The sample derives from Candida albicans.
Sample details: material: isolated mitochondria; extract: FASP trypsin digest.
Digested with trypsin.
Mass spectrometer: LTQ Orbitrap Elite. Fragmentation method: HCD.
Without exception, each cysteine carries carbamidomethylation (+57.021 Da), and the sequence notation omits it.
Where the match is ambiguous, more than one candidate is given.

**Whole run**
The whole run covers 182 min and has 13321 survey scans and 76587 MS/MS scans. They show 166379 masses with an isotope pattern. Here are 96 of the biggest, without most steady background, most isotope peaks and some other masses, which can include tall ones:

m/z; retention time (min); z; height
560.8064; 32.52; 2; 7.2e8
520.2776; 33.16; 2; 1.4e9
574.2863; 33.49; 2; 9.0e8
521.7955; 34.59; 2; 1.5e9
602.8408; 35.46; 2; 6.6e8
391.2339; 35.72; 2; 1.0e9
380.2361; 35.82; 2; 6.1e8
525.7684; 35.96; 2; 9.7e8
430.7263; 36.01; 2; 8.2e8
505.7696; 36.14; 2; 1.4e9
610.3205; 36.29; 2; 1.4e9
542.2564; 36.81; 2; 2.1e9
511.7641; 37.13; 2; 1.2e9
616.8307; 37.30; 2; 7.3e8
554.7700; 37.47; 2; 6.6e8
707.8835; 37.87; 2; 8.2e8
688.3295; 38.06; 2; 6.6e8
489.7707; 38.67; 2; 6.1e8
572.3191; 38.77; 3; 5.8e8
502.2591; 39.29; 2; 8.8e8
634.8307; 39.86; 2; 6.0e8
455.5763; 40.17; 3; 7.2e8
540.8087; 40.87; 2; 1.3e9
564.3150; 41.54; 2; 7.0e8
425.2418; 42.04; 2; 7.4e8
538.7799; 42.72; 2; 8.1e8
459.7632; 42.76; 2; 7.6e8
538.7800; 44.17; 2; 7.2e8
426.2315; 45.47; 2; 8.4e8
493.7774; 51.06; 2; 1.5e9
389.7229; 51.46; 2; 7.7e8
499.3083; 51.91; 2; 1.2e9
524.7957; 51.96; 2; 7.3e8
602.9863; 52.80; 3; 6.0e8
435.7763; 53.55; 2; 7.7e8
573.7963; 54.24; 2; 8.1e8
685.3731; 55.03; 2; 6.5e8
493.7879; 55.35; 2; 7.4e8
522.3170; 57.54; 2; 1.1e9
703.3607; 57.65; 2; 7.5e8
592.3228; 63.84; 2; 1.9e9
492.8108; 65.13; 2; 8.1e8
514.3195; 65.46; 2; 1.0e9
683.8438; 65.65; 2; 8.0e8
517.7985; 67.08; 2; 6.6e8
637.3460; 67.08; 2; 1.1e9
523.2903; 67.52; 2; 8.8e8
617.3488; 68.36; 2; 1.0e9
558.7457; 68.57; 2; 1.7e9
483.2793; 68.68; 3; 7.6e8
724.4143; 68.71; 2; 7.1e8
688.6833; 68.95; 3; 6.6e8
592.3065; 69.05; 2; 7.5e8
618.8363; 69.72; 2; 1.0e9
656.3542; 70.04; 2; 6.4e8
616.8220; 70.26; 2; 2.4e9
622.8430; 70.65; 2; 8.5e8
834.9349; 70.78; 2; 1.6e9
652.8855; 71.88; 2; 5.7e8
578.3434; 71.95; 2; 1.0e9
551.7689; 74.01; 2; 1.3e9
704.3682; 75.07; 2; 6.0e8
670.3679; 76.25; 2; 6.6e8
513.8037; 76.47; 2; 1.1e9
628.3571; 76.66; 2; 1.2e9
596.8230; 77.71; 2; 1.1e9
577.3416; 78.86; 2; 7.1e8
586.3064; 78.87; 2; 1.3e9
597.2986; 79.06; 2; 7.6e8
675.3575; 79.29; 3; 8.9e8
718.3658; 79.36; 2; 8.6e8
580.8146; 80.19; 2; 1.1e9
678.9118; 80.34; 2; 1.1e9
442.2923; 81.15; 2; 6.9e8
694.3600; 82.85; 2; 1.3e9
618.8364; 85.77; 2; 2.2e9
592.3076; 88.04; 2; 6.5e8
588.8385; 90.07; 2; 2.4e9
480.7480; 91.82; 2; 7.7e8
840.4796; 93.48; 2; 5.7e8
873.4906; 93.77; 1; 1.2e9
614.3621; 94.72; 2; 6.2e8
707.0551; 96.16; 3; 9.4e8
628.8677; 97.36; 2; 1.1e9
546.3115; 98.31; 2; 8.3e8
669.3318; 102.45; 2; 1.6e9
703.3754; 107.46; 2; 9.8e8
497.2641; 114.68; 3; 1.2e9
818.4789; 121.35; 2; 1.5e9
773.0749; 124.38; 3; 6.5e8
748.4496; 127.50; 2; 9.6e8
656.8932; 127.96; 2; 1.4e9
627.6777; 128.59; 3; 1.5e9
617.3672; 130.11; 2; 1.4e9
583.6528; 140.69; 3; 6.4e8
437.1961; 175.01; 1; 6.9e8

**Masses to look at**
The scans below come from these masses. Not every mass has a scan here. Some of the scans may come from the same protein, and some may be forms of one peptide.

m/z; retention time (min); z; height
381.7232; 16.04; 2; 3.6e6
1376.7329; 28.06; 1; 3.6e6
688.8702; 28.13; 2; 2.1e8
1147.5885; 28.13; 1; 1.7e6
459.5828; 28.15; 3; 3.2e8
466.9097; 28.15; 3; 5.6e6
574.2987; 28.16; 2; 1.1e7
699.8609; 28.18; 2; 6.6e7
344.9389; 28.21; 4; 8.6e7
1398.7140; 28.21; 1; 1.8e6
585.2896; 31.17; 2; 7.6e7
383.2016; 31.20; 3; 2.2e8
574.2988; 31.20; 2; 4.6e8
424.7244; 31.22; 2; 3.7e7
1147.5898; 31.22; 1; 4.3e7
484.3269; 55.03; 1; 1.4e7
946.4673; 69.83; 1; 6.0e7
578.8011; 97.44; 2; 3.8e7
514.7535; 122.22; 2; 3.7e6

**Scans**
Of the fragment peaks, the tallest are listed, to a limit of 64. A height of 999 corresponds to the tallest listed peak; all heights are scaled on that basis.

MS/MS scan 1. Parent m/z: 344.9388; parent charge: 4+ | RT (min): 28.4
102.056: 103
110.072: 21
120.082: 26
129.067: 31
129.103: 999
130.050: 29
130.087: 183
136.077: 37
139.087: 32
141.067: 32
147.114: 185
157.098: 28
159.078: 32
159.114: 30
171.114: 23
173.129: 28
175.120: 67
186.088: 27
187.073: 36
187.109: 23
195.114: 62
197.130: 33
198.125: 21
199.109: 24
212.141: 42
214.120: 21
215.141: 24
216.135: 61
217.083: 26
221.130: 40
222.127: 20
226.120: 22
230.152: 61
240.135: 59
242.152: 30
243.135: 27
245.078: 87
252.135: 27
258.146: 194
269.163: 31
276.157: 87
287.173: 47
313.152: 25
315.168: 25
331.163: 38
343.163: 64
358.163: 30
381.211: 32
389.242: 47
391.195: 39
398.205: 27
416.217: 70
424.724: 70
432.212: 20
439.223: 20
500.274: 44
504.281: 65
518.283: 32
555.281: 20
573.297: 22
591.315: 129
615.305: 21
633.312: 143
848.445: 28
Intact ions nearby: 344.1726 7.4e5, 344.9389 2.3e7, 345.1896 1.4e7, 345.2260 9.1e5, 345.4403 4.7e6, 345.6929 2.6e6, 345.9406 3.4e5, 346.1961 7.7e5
Suggested sequence: TKGELSKDELEK
Assignment confidence: secure, 99%
Could also be: none
Source protein: ATP synthase subunit alpha (ATP1, A0A1D8PDC4)
Explained peaks:
102.06	immonium E
129.10	y1-H2O
130.09	y1-NH3
147.11	y1
212.14	b2-H2O
230.15	b2
258.15	y2-H2O
269.16	b3-H2O
276.16	y2
287.17	b3
313.15	int SKD-H2O
315.17	int KGE
331.16	int SKD
358.16	int DEL
381.21	y6²⁺
389.24	y3
398.21	b4-H2O
416.22	b4
424.72	y7²⁺
500.27	y4-H2O
518.28	y4
615.31	y5-H2O
633.31	y5
848.45	y7

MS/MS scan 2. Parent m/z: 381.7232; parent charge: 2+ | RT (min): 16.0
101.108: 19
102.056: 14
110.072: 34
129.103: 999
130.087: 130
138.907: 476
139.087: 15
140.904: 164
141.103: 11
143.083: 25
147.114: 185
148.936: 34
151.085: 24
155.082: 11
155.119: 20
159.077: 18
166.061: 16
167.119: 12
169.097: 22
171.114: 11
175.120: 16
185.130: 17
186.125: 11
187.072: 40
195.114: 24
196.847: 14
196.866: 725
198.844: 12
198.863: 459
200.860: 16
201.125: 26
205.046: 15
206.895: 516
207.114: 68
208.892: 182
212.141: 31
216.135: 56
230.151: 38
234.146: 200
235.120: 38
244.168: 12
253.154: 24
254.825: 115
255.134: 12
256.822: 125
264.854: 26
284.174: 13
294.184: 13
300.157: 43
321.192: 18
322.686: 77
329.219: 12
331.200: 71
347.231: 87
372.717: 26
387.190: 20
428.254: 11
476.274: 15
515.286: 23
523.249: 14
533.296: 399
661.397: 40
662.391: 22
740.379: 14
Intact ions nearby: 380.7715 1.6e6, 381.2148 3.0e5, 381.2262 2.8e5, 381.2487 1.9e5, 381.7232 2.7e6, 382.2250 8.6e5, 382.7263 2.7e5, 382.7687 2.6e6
Against scan 1, the neutral mass is about 614.29 Da lighter. The peaks in common include scan 1's b2 and y1. Shifted by that mass: scan 1's y7 to 234.15 (y2 here).
Suggested sequence: TKGELSK
Assignment confidence: secure, 99%
Could also be: none
Source protein: ATP synthase subunit alpha (ATP1, A0A1D8PDC4)
Explained peaks:
101.11	immonium K
102.06	immonium E
129.10	y1-H2O
130.09	y1-NH3
147.11	y1
212.14	b2-H2O
216.14	y2-H2O
230.15	b2
234.15	y2
300.16	b6-NH3²⁺
322.69	y6-NH3²⁺
329.22	y3-H2O
331.20	y6²⁺
347.23	y3
372.72	p-H2O²⁺
387.19	int GELS
428.25	int KGEL
476.27	y4
515.29	y5-H2O
533.30	y5
661.40	y6

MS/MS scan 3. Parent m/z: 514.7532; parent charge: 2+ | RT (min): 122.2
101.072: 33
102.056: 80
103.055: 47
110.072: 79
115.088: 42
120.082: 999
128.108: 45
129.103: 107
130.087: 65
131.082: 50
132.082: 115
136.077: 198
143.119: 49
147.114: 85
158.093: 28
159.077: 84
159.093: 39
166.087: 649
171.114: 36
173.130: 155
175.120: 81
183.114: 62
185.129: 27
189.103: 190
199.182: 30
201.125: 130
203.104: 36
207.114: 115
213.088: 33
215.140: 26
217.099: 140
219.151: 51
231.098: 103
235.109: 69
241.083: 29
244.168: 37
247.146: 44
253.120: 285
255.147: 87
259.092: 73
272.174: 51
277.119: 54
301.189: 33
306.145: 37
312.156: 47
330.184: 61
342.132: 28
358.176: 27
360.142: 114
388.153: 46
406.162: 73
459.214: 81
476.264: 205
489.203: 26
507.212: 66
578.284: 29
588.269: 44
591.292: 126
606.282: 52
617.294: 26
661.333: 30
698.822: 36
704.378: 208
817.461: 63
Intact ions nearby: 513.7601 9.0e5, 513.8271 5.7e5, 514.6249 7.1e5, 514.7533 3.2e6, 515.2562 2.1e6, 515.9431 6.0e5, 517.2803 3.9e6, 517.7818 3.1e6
Suggested sequence: VTEEFVASF
Assignment confidence: secure, 98%
Could also be: none
Source protein: ATP synthase subunit alpha (ATP1, A0A1D8PDC4)
Explained peaks:
102.06	immonium E
120.08	immonium F
131.08	int AS-CO
143.12	int VA-CO
159.08	int AS
166.09	y1
171.11	int VA
173.13	a2
183.11	b2-H2O
201.13	b2
203.10	int TE-CO
213.09	int TE-H2O
219.15	int FV-CO
231.10	int TE
235.11	y2-H2O
241.08	int EE-H2O
247.15	int FV
253.12	y2
259.09	int EE
277.12	int EF
306.15	y3-H2O
312.16	b3-H2O
342.13	int TEE-H2O
360.14	int TEE
388.15	int EEF-H2O
406.16	int EEF
459.21	b4
507.21	int TEEF
578.28	a5
588.27	b5-H2O
606.28	b5

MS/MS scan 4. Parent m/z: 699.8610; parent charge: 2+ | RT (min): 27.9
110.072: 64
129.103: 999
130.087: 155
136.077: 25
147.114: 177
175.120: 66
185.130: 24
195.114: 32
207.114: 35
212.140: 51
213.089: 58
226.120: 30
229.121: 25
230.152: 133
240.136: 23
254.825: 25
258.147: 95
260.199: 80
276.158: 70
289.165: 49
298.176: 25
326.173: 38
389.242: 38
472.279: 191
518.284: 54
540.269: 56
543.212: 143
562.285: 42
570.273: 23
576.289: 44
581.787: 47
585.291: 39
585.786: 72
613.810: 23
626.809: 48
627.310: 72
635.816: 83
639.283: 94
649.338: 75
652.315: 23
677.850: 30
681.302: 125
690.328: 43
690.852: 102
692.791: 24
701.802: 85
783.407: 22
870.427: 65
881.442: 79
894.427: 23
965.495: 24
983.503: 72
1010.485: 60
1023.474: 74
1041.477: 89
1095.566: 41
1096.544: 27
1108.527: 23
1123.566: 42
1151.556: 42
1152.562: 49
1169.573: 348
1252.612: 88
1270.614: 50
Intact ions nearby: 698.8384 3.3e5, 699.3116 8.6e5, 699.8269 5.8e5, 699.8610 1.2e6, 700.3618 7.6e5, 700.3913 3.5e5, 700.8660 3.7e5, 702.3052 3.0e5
Compared with scan 1, the neutral mass is about 21.98 Da heavier. Recurring here: scan 1's b2, y1, y2, y3 and y4. Moved by the same mass: scan 1's y7 to 870.43.
Suggested sequence: TKGELSKDELEK and a sodium ion in place of a proton (+21.982 Da), position not fixed by the fragments
Assignment confidence: probable, 90%
Could also be: none
Source protein: ATP synthase subunit alpha (ATP1, A0A1D8PDC4)
Explained peaks:
129.10	y1-H2O
130.09	y1-NH3
147.11	y1
212.14	b2-H2O
230.15	b2
258.15	y2-H2O
276.16	y2
389.24	y3
518.28	y4
562.29	b10²⁺
576.29	y10-H2O²⁺
585.29	y10²⁺
626.81	b11²⁺
627.31	b11²⁺ isotope
649.34	y11²⁺
690.85	p-H2O²⁺
870.43	y7
881.44	b8
965.50	y8-H2O
983.50	y8
1010.49	b9
1095.57	a10
1123.57	b10
1151.56	y10-H2O
1152.56	y10-H2O isotope
1169.57	y10
1252.61	b11

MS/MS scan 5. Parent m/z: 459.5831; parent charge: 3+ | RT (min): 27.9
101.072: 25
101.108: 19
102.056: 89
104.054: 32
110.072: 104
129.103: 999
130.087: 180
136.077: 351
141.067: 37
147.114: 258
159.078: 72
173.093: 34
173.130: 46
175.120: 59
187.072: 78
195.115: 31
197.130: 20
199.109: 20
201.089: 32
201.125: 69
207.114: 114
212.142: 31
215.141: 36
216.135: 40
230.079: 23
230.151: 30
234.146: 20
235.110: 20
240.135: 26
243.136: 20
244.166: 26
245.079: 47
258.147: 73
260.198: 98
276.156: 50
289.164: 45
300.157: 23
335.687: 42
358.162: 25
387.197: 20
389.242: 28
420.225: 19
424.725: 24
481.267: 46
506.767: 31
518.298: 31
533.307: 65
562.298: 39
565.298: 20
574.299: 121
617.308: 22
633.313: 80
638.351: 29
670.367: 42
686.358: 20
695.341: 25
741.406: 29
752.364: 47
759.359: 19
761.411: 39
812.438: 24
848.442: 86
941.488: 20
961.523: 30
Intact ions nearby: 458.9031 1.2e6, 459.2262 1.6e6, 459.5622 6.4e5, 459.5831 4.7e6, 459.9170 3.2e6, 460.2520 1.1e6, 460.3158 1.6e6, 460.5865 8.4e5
Same neutral mass as scan 1, at another charge. Recurring here: that scan's b2, y1, y2, y3, y5, y7 and y7²⁺.
Suggested sequence: TKGELSKDELEK
Assignment confidence: secure, 99%
Could also be: none
Source protein: ATP synthase subunit alpha (ATP1, A0A1D8PDC4)
Explained peaks:
101.11	immonium K
102.06	immonium E
129.10	y1-H2O
130.09	y1-NH3
147.11	y1
212.14	b2-H2O
230.15	b2
258.15	y2-H2O
276.16	y2
300.16	b6-NH3²⁺
358.16	int DEL
389.24	y3
424.73	y7²⁺
481.27	y8²⁺
565.30	y10-H2O²⁺
574.30	y10²⁺
633.31	y5
638.35	y11²⁺
761.41	y6
848.44	y7
961.52	y8
Probably mixed in: AYEAEAAHGTVTR [z=3] - y1 175.12, b2 235.11, y5 533.31, y6 670.37, y7 741.41, y8 812.44, y9 941.49

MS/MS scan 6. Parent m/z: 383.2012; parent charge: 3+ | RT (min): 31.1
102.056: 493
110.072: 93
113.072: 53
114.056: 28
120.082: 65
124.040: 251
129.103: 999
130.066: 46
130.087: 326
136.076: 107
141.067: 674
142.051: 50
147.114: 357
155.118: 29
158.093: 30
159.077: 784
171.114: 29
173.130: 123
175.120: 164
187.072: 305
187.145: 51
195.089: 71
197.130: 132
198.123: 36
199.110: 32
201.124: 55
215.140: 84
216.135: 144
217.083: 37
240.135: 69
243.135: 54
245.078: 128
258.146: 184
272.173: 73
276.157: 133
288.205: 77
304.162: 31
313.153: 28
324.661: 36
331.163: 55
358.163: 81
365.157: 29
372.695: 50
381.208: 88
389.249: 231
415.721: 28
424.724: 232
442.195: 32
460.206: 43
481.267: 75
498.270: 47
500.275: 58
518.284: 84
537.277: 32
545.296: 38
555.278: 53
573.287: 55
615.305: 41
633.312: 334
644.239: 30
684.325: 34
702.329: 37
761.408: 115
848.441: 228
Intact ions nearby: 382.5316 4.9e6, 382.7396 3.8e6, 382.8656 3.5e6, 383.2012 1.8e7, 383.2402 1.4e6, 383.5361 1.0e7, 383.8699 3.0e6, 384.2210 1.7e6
Relative to scan 1, this peptide measures about 229.14 Da lighter. Shared peaks include that scan's y1, y2, y4, y5, y6²⁺, y7 and y7²⁺. Shifted by that mass: that scan's b4 to 187.07 (b2 here).
Suggested sequence: GELSKDELEK
Assignment confidence: secure, 99%
Could also be: none
Source protein: ATP synthase subunit alpha (ATP1, A0A1D8PDC4)
Explained peaks:
102.06	immonium E
129.10	y1-H2O
130.07	y2-NH3²⁺
130.09	y1-NH3
147.11	y1
159.08	a2
173.13	int LS-CO
187.07	b2
198.12	int SK-H2O
201.12	int LS
215.14	int EL-CO
216.14	int SK
217.08	int DE-CO
243.14	int EL
245.08	int DE
258.15	b5²⁺
276.16	y2
313.15	int SKD-H2O
331.16	int SKD
358.16	int DEL
372.70	y6-NH3²⁺
381.21	y6²⁺
415.72	y7-H2O²⁺
424.72	y7²⁺
460.21	int SKDE
481.27	y8²⁺
500.28	y4-H2O
518.28	y4
537.28	y9-NH3²⁺
615.31	y5-H2O
633.31	y5
761.41	y6
848.44	y7

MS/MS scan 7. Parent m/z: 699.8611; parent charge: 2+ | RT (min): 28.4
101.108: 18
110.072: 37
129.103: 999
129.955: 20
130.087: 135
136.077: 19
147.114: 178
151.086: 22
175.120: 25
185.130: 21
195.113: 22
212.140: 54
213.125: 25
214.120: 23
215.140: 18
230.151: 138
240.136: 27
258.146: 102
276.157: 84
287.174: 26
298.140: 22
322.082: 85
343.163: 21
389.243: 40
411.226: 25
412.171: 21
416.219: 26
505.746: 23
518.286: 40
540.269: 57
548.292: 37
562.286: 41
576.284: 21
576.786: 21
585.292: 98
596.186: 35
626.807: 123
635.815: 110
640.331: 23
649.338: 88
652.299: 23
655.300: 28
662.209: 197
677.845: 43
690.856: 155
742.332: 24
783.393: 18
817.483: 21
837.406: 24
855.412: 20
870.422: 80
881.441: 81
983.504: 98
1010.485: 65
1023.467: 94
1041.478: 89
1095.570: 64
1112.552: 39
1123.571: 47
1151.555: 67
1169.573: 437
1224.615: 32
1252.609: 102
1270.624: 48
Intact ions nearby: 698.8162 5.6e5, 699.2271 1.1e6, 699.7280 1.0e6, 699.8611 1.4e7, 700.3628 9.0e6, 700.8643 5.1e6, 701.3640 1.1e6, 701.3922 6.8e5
The same precursor as scan 4. The peaks in common include scan 4's y2, y3, y4, y7, y8, y10, y10²⁺ and y11²⁺.
Suggested sequence: TKGELSKDELEK with a sodium ion in place of a proton (+21.982 Da); the site is not settled
Assignment confidence: probable, 90%
Could also be: none
Source protein: ATP synthase subunit alpha (ATP1, A0A1D8PDC4)
Explained peaks:
101.11	immonium K
129.10	y1-H2O
130.09	y1-NH3
147.11	y1
212.14	b2-H2O
213.13	b2-NH3
230.15	b2
258.15	y2-H2O
276.16	y2
287.17	b3
389.24	y3
416.22	b4
505.75	b9²⁺
518.29	y4
562.29	b10²⁺
576.28	y10-H2O²⁺
576.79	y10-H2O²⁺ isotope
585.29	y10²⁺
626.81	b11²⁺
640.33	y11-H2O²⁺
649.34	y11²⁺
655.30	y5
690.86	p-H2O²⁺
783.39	y6
870.42	y7
881.44	b8
983.50	y8
1010.49	b9
1095.57	a10
1112.55	y9
1123.57	b10
1151.56	y10-H2O
1169.57	y10
1224.62	a11
1252.61	b11

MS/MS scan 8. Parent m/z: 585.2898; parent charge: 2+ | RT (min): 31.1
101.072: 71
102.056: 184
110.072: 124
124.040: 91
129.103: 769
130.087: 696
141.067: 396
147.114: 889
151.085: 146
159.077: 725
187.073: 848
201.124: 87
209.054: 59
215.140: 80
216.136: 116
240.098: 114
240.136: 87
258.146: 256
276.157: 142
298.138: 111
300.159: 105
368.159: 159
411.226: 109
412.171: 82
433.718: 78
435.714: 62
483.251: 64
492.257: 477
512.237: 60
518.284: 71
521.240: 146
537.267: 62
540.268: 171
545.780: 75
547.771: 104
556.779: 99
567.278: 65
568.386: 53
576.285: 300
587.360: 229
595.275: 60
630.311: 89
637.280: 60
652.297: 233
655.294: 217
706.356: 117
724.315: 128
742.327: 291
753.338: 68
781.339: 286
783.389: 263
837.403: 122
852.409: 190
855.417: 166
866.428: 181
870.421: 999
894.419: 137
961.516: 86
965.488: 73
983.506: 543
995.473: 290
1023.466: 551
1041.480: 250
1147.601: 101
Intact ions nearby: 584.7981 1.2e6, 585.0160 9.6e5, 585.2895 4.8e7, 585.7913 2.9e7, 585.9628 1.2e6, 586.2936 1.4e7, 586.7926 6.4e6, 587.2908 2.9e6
Against scan 6, the neutral mass is about 21.98 Da heavier. Recurring here: scan 6's b2, b5²⁺, y1, y2 and y4. Shifted by that mass, divided by the ion's charge: that scan's y5 to 655.29, y6 to 783.39, y7 to 870.42, y7²⁺ to 435.71, y8²⁺ to 492.26.
Suggested sequence: GELSKDELEK + a sodium ion in place of a proton (+21.982 Da) (site open)
Assignment confidence: probable, 90%
Could also be: none
Source protein: ATP synthase subunit alpha (ATP1, A0A1D8PDC4)
Explained peaks:
102.06	immonium E
129.10	y1-H2O
130.09	y1-NH3
147.11	y1
159.08	a2
187.07	b2
201.12	int LS
216.14	int SK
258.15	b5²⁺
276.16	y2
300.16	b3
435.71	y7²⁺
483.25	y8-H2O²⁺
492.26	y8²⁺
512.24	b9²⁺
518.28	y4
547.77	y9-H2O²⁺
556.78	y9²⁺
576.29	p-H2O²⁺
637.28	y5-H2O
652.30	b6
655.29	y5
753.34	a7
781.34	b7
783.39	y6
852.41	y7-H2O
866.43	a8
870.42	y7
894.42	b8
965.49	y8-H2O
983.51	y8
995.47	a9
1023.47	b9

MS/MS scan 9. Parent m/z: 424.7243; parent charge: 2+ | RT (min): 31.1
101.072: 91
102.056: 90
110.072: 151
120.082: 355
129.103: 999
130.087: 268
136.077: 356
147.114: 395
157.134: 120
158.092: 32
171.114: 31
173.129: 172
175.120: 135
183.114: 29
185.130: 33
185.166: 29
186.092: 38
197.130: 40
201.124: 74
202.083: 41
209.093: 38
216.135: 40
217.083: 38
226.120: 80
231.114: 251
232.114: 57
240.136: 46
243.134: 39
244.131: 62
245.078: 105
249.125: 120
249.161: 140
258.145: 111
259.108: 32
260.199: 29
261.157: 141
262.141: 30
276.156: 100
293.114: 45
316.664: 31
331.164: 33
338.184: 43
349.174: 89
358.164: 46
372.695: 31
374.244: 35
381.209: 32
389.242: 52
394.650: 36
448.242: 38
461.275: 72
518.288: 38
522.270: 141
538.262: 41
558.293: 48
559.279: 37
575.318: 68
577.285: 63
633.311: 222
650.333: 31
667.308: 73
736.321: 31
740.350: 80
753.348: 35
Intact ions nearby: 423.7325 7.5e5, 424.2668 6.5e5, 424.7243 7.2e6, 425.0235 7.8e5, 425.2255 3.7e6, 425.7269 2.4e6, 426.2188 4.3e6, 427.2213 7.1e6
Relative to scan 6, this peptide measures about 299.15 Da lighter. The two peak together, so the shorter may have broken off the longer in the ion source. The peaks in common include scan 6's y1, y2, y4, y5 and y6²⁺.
Suggested sequence: SKDELEK
Assignment confidence: favoured, 65%
Could also be: SKDEIEK - outside chance, 30%
The I/L forms fit the peaks equally well.
Source protein: ATP synthase subunit alpha (ATP1, A0A1D8PDC4)
Explained peaks, taking the likeliest candidate:
102.06	immonium E
129.10	y1-H2O
130.09	y1-NH3
147.11	y1
216.14	b2
258.15	y2-H2O
276.16	y2
331.16	b3
358.16	int DEL
372.70	y6-NH3²⁺
381.21	y6²⁺
389.24	y3
518.29	y4
633.31	y5

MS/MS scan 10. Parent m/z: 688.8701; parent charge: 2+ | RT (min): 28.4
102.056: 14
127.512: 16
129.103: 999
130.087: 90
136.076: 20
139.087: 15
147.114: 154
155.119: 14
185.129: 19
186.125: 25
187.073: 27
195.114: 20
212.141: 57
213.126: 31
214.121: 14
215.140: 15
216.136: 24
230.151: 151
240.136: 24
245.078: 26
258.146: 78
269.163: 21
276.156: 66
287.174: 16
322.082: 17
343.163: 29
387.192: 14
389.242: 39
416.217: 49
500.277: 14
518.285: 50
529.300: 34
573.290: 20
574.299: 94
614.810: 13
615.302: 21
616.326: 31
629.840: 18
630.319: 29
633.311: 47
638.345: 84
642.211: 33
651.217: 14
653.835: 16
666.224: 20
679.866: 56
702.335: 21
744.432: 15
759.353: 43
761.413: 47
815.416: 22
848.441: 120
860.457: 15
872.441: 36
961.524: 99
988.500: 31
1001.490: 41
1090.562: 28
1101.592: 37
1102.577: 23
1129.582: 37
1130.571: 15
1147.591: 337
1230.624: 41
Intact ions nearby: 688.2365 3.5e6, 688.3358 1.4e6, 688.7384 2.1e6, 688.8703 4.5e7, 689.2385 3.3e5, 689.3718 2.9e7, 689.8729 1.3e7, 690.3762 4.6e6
Same neutral mass as scan 1, in a different charge state and at about the same time. The peaks in common include that scan's b3, b4, y1, y2, y3, y4, y5 and y7.
Suggested sequence: TKGELSKDELEK
Assignment confidence: secure, 99%
Could also be: none
Source protein: ATP synthase subunit alpha (ATP1, A0A1D8PDC4)
Explained peaks:
102.06	immonium E
129.10	y1-H2O
130.09	y1-NH3
147.11	y1
186.13	int KG
187.07	int GE
212.14	b2-H2O
213.13	b2-NH3
216.14	int SK
230.15	b2
245.08	int DE
258.15	y2-H2O
269.16	b3-H2O
276.16	y2
287.17	b3
387.19	int GELS
389.24	y3
416.22	b4
500.28	y4-H2O
518.29	y4
529.30	b5
574.30	y10²⁺
615.30	y5-H2O
616.33	b6
629.84	y11-NH3²⁺
633.31	y5
638.35	y11²⁺
679.87	p-H2O²⁺
744.43	b7
761.41	y6
848.44	y7
961.52	y8
988.50	b9
1090.56	y9
1101.59	b10
1129.58	y10-H2O
1130.57	y10-NH3
1147.59	y10
1230.62	b11

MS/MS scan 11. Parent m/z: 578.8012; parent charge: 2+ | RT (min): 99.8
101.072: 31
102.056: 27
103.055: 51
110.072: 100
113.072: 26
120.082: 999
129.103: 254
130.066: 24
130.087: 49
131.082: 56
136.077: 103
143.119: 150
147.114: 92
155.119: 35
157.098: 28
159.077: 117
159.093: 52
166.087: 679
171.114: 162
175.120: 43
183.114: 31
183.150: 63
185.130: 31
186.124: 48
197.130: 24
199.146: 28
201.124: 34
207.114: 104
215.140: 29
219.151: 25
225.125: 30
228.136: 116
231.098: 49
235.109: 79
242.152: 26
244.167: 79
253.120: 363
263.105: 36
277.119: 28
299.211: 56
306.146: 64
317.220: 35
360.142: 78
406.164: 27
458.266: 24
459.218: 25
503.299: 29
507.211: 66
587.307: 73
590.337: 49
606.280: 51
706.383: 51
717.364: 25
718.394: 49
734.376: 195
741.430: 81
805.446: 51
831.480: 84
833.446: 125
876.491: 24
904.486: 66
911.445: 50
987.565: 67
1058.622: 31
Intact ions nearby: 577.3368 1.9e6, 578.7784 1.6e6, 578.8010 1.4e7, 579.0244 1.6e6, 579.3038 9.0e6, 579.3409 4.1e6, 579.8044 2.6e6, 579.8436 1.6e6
Compared with scan 3, the neutral mass is about 128.10 Da heavier. Recurring here: scan 3's y1 and y2. Moved by the same mass: that scan's b4 to 587.31 (b5 here), b5 to 734.38 (b6 here).
Suggested sequence: KVTEEFVASF
Assignment confidence: secure, 99%
Could also be: none
Source protein: ATP synthase subunit alpha (ATP1, A0A1D8PDC4)
Explained peaks:
102.06	immonium E
120.08	immonium F
131.08	int AS-CO
159.08	int AS
166.09	y1
183.11	int VT-H2O
201.12	int VT
231.10	int TE
235.11	y2-H2O
253.12	y2
277.12	int EF
306.15	y3-H2O
360.14	int TEE
406.16	int EEF
458.27	b4
507.21	int TEEF
587.31	b5
706.38	a6
734.38	b6
805.45	a7
833.45	b7
876.49	a8
904.49	b8
Probably mixed in: VAGVLQSWGIK [z=2] - y1 147.11, b2 171.11, b3 228.14, y3 317.22, y4 503.30, y5 590.34, y6 718.39, y7 831.48, y9 987.57

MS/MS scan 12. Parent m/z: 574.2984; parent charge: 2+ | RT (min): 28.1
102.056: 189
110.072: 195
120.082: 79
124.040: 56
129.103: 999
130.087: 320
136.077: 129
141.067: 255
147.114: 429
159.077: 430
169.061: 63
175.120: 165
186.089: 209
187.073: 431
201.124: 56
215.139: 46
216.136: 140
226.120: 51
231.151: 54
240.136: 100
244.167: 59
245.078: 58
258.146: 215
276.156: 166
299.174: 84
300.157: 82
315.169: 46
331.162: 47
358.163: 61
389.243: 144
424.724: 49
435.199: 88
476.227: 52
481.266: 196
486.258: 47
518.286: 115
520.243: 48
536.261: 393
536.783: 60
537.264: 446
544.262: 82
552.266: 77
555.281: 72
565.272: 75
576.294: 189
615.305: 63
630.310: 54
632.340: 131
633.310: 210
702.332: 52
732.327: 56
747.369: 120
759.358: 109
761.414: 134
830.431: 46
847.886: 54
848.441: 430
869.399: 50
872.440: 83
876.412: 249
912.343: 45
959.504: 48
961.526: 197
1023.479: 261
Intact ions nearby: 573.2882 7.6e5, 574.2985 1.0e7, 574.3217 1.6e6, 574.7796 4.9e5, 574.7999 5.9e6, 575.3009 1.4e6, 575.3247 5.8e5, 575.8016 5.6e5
The same neutral mass as scan 6, in a different charge state, but 3 min earlier. Recurring here: that scan's y1, y2, y4, y5, y6, y7, y7²⁺ and y8²⁺.
Suggested sequence: GELSKDELEK
Assignment confidence: secure, 99%
Could also be: none
Source protein: ATP synthase subunit alpha (ATP1, A0A1D8PDC4)
Explained peaks:
102.06	immonium E
129.10	y1-H2O
130.09	y1-NH3
147.11	y1
159.08	a2
169.06	b2-H2O
187.07	b2
201.12	int LS
216.14	int SK
245.08	int DE
258.15	b5²⁺
276.16	y2
300.16	b3
331.16	int SKD
358.16	int DEL
389.24	y3
424.72	y7²⁺
481.27	y8²⁺
486.26	int KDEL
518.29	y4
536.78	y9-H2O²⁺
615.31	y5-H2O
630.31	b6
633.31	y5
759.36	b7
761.41	y6
830.43	y7-H2O
848.44	y7
872.44	b8
961.53	y8

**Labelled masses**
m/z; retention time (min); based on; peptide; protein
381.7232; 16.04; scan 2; TKGELSK; ATP1
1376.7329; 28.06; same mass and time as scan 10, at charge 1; TKGELSKDELEK; ATP1
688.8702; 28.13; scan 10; TKGELSKDELEK; ATP1
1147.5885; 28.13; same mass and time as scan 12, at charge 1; GELSKDELEK; ATP1
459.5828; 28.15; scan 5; TKGELSKDELEK; ATP1
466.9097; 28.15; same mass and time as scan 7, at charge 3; TKGELSKDELEK + a sodium ion in place of a proton (+21.982 Da) (site open); ATP1
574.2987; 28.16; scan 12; GELSKDELEK; ATP1
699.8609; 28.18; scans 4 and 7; TKGELSKDELEK plus a sodium ion in place of a proton (+21.982 Da), site not determined; ATP1
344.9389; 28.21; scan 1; TKGELSKDELEK; ATP1
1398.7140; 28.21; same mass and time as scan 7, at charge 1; TKGELSKDELEK + a sodium ion in place of a proton (+21.982 Da) (site open); ATP1
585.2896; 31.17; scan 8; GELSKDELEK with a sodium ion in place of a proton (+21.982 Da); the site is not settled; ATP1
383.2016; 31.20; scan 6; GELSKDELEK; ATP1
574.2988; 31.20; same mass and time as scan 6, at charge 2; GELSKDELEK; ATP1
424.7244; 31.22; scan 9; SKDELEK (I or L uncertain); ATP1
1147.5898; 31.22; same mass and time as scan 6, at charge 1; GELSKDELEK; ATP1
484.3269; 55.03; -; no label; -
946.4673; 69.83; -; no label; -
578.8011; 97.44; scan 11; KVTEEFVASF; ATP1
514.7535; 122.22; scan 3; VTEEFVASF; ATP1

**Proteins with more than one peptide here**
- Scans 1, 2, 3, 4, 5, 6, 7, 8, 9, 10, 11 and 12: 6 peptides of ATP synthase subunit alpha (ATP1, A0A1D8PDC4). These scans cover residues 523-534 and 537-546 of its 546 residues.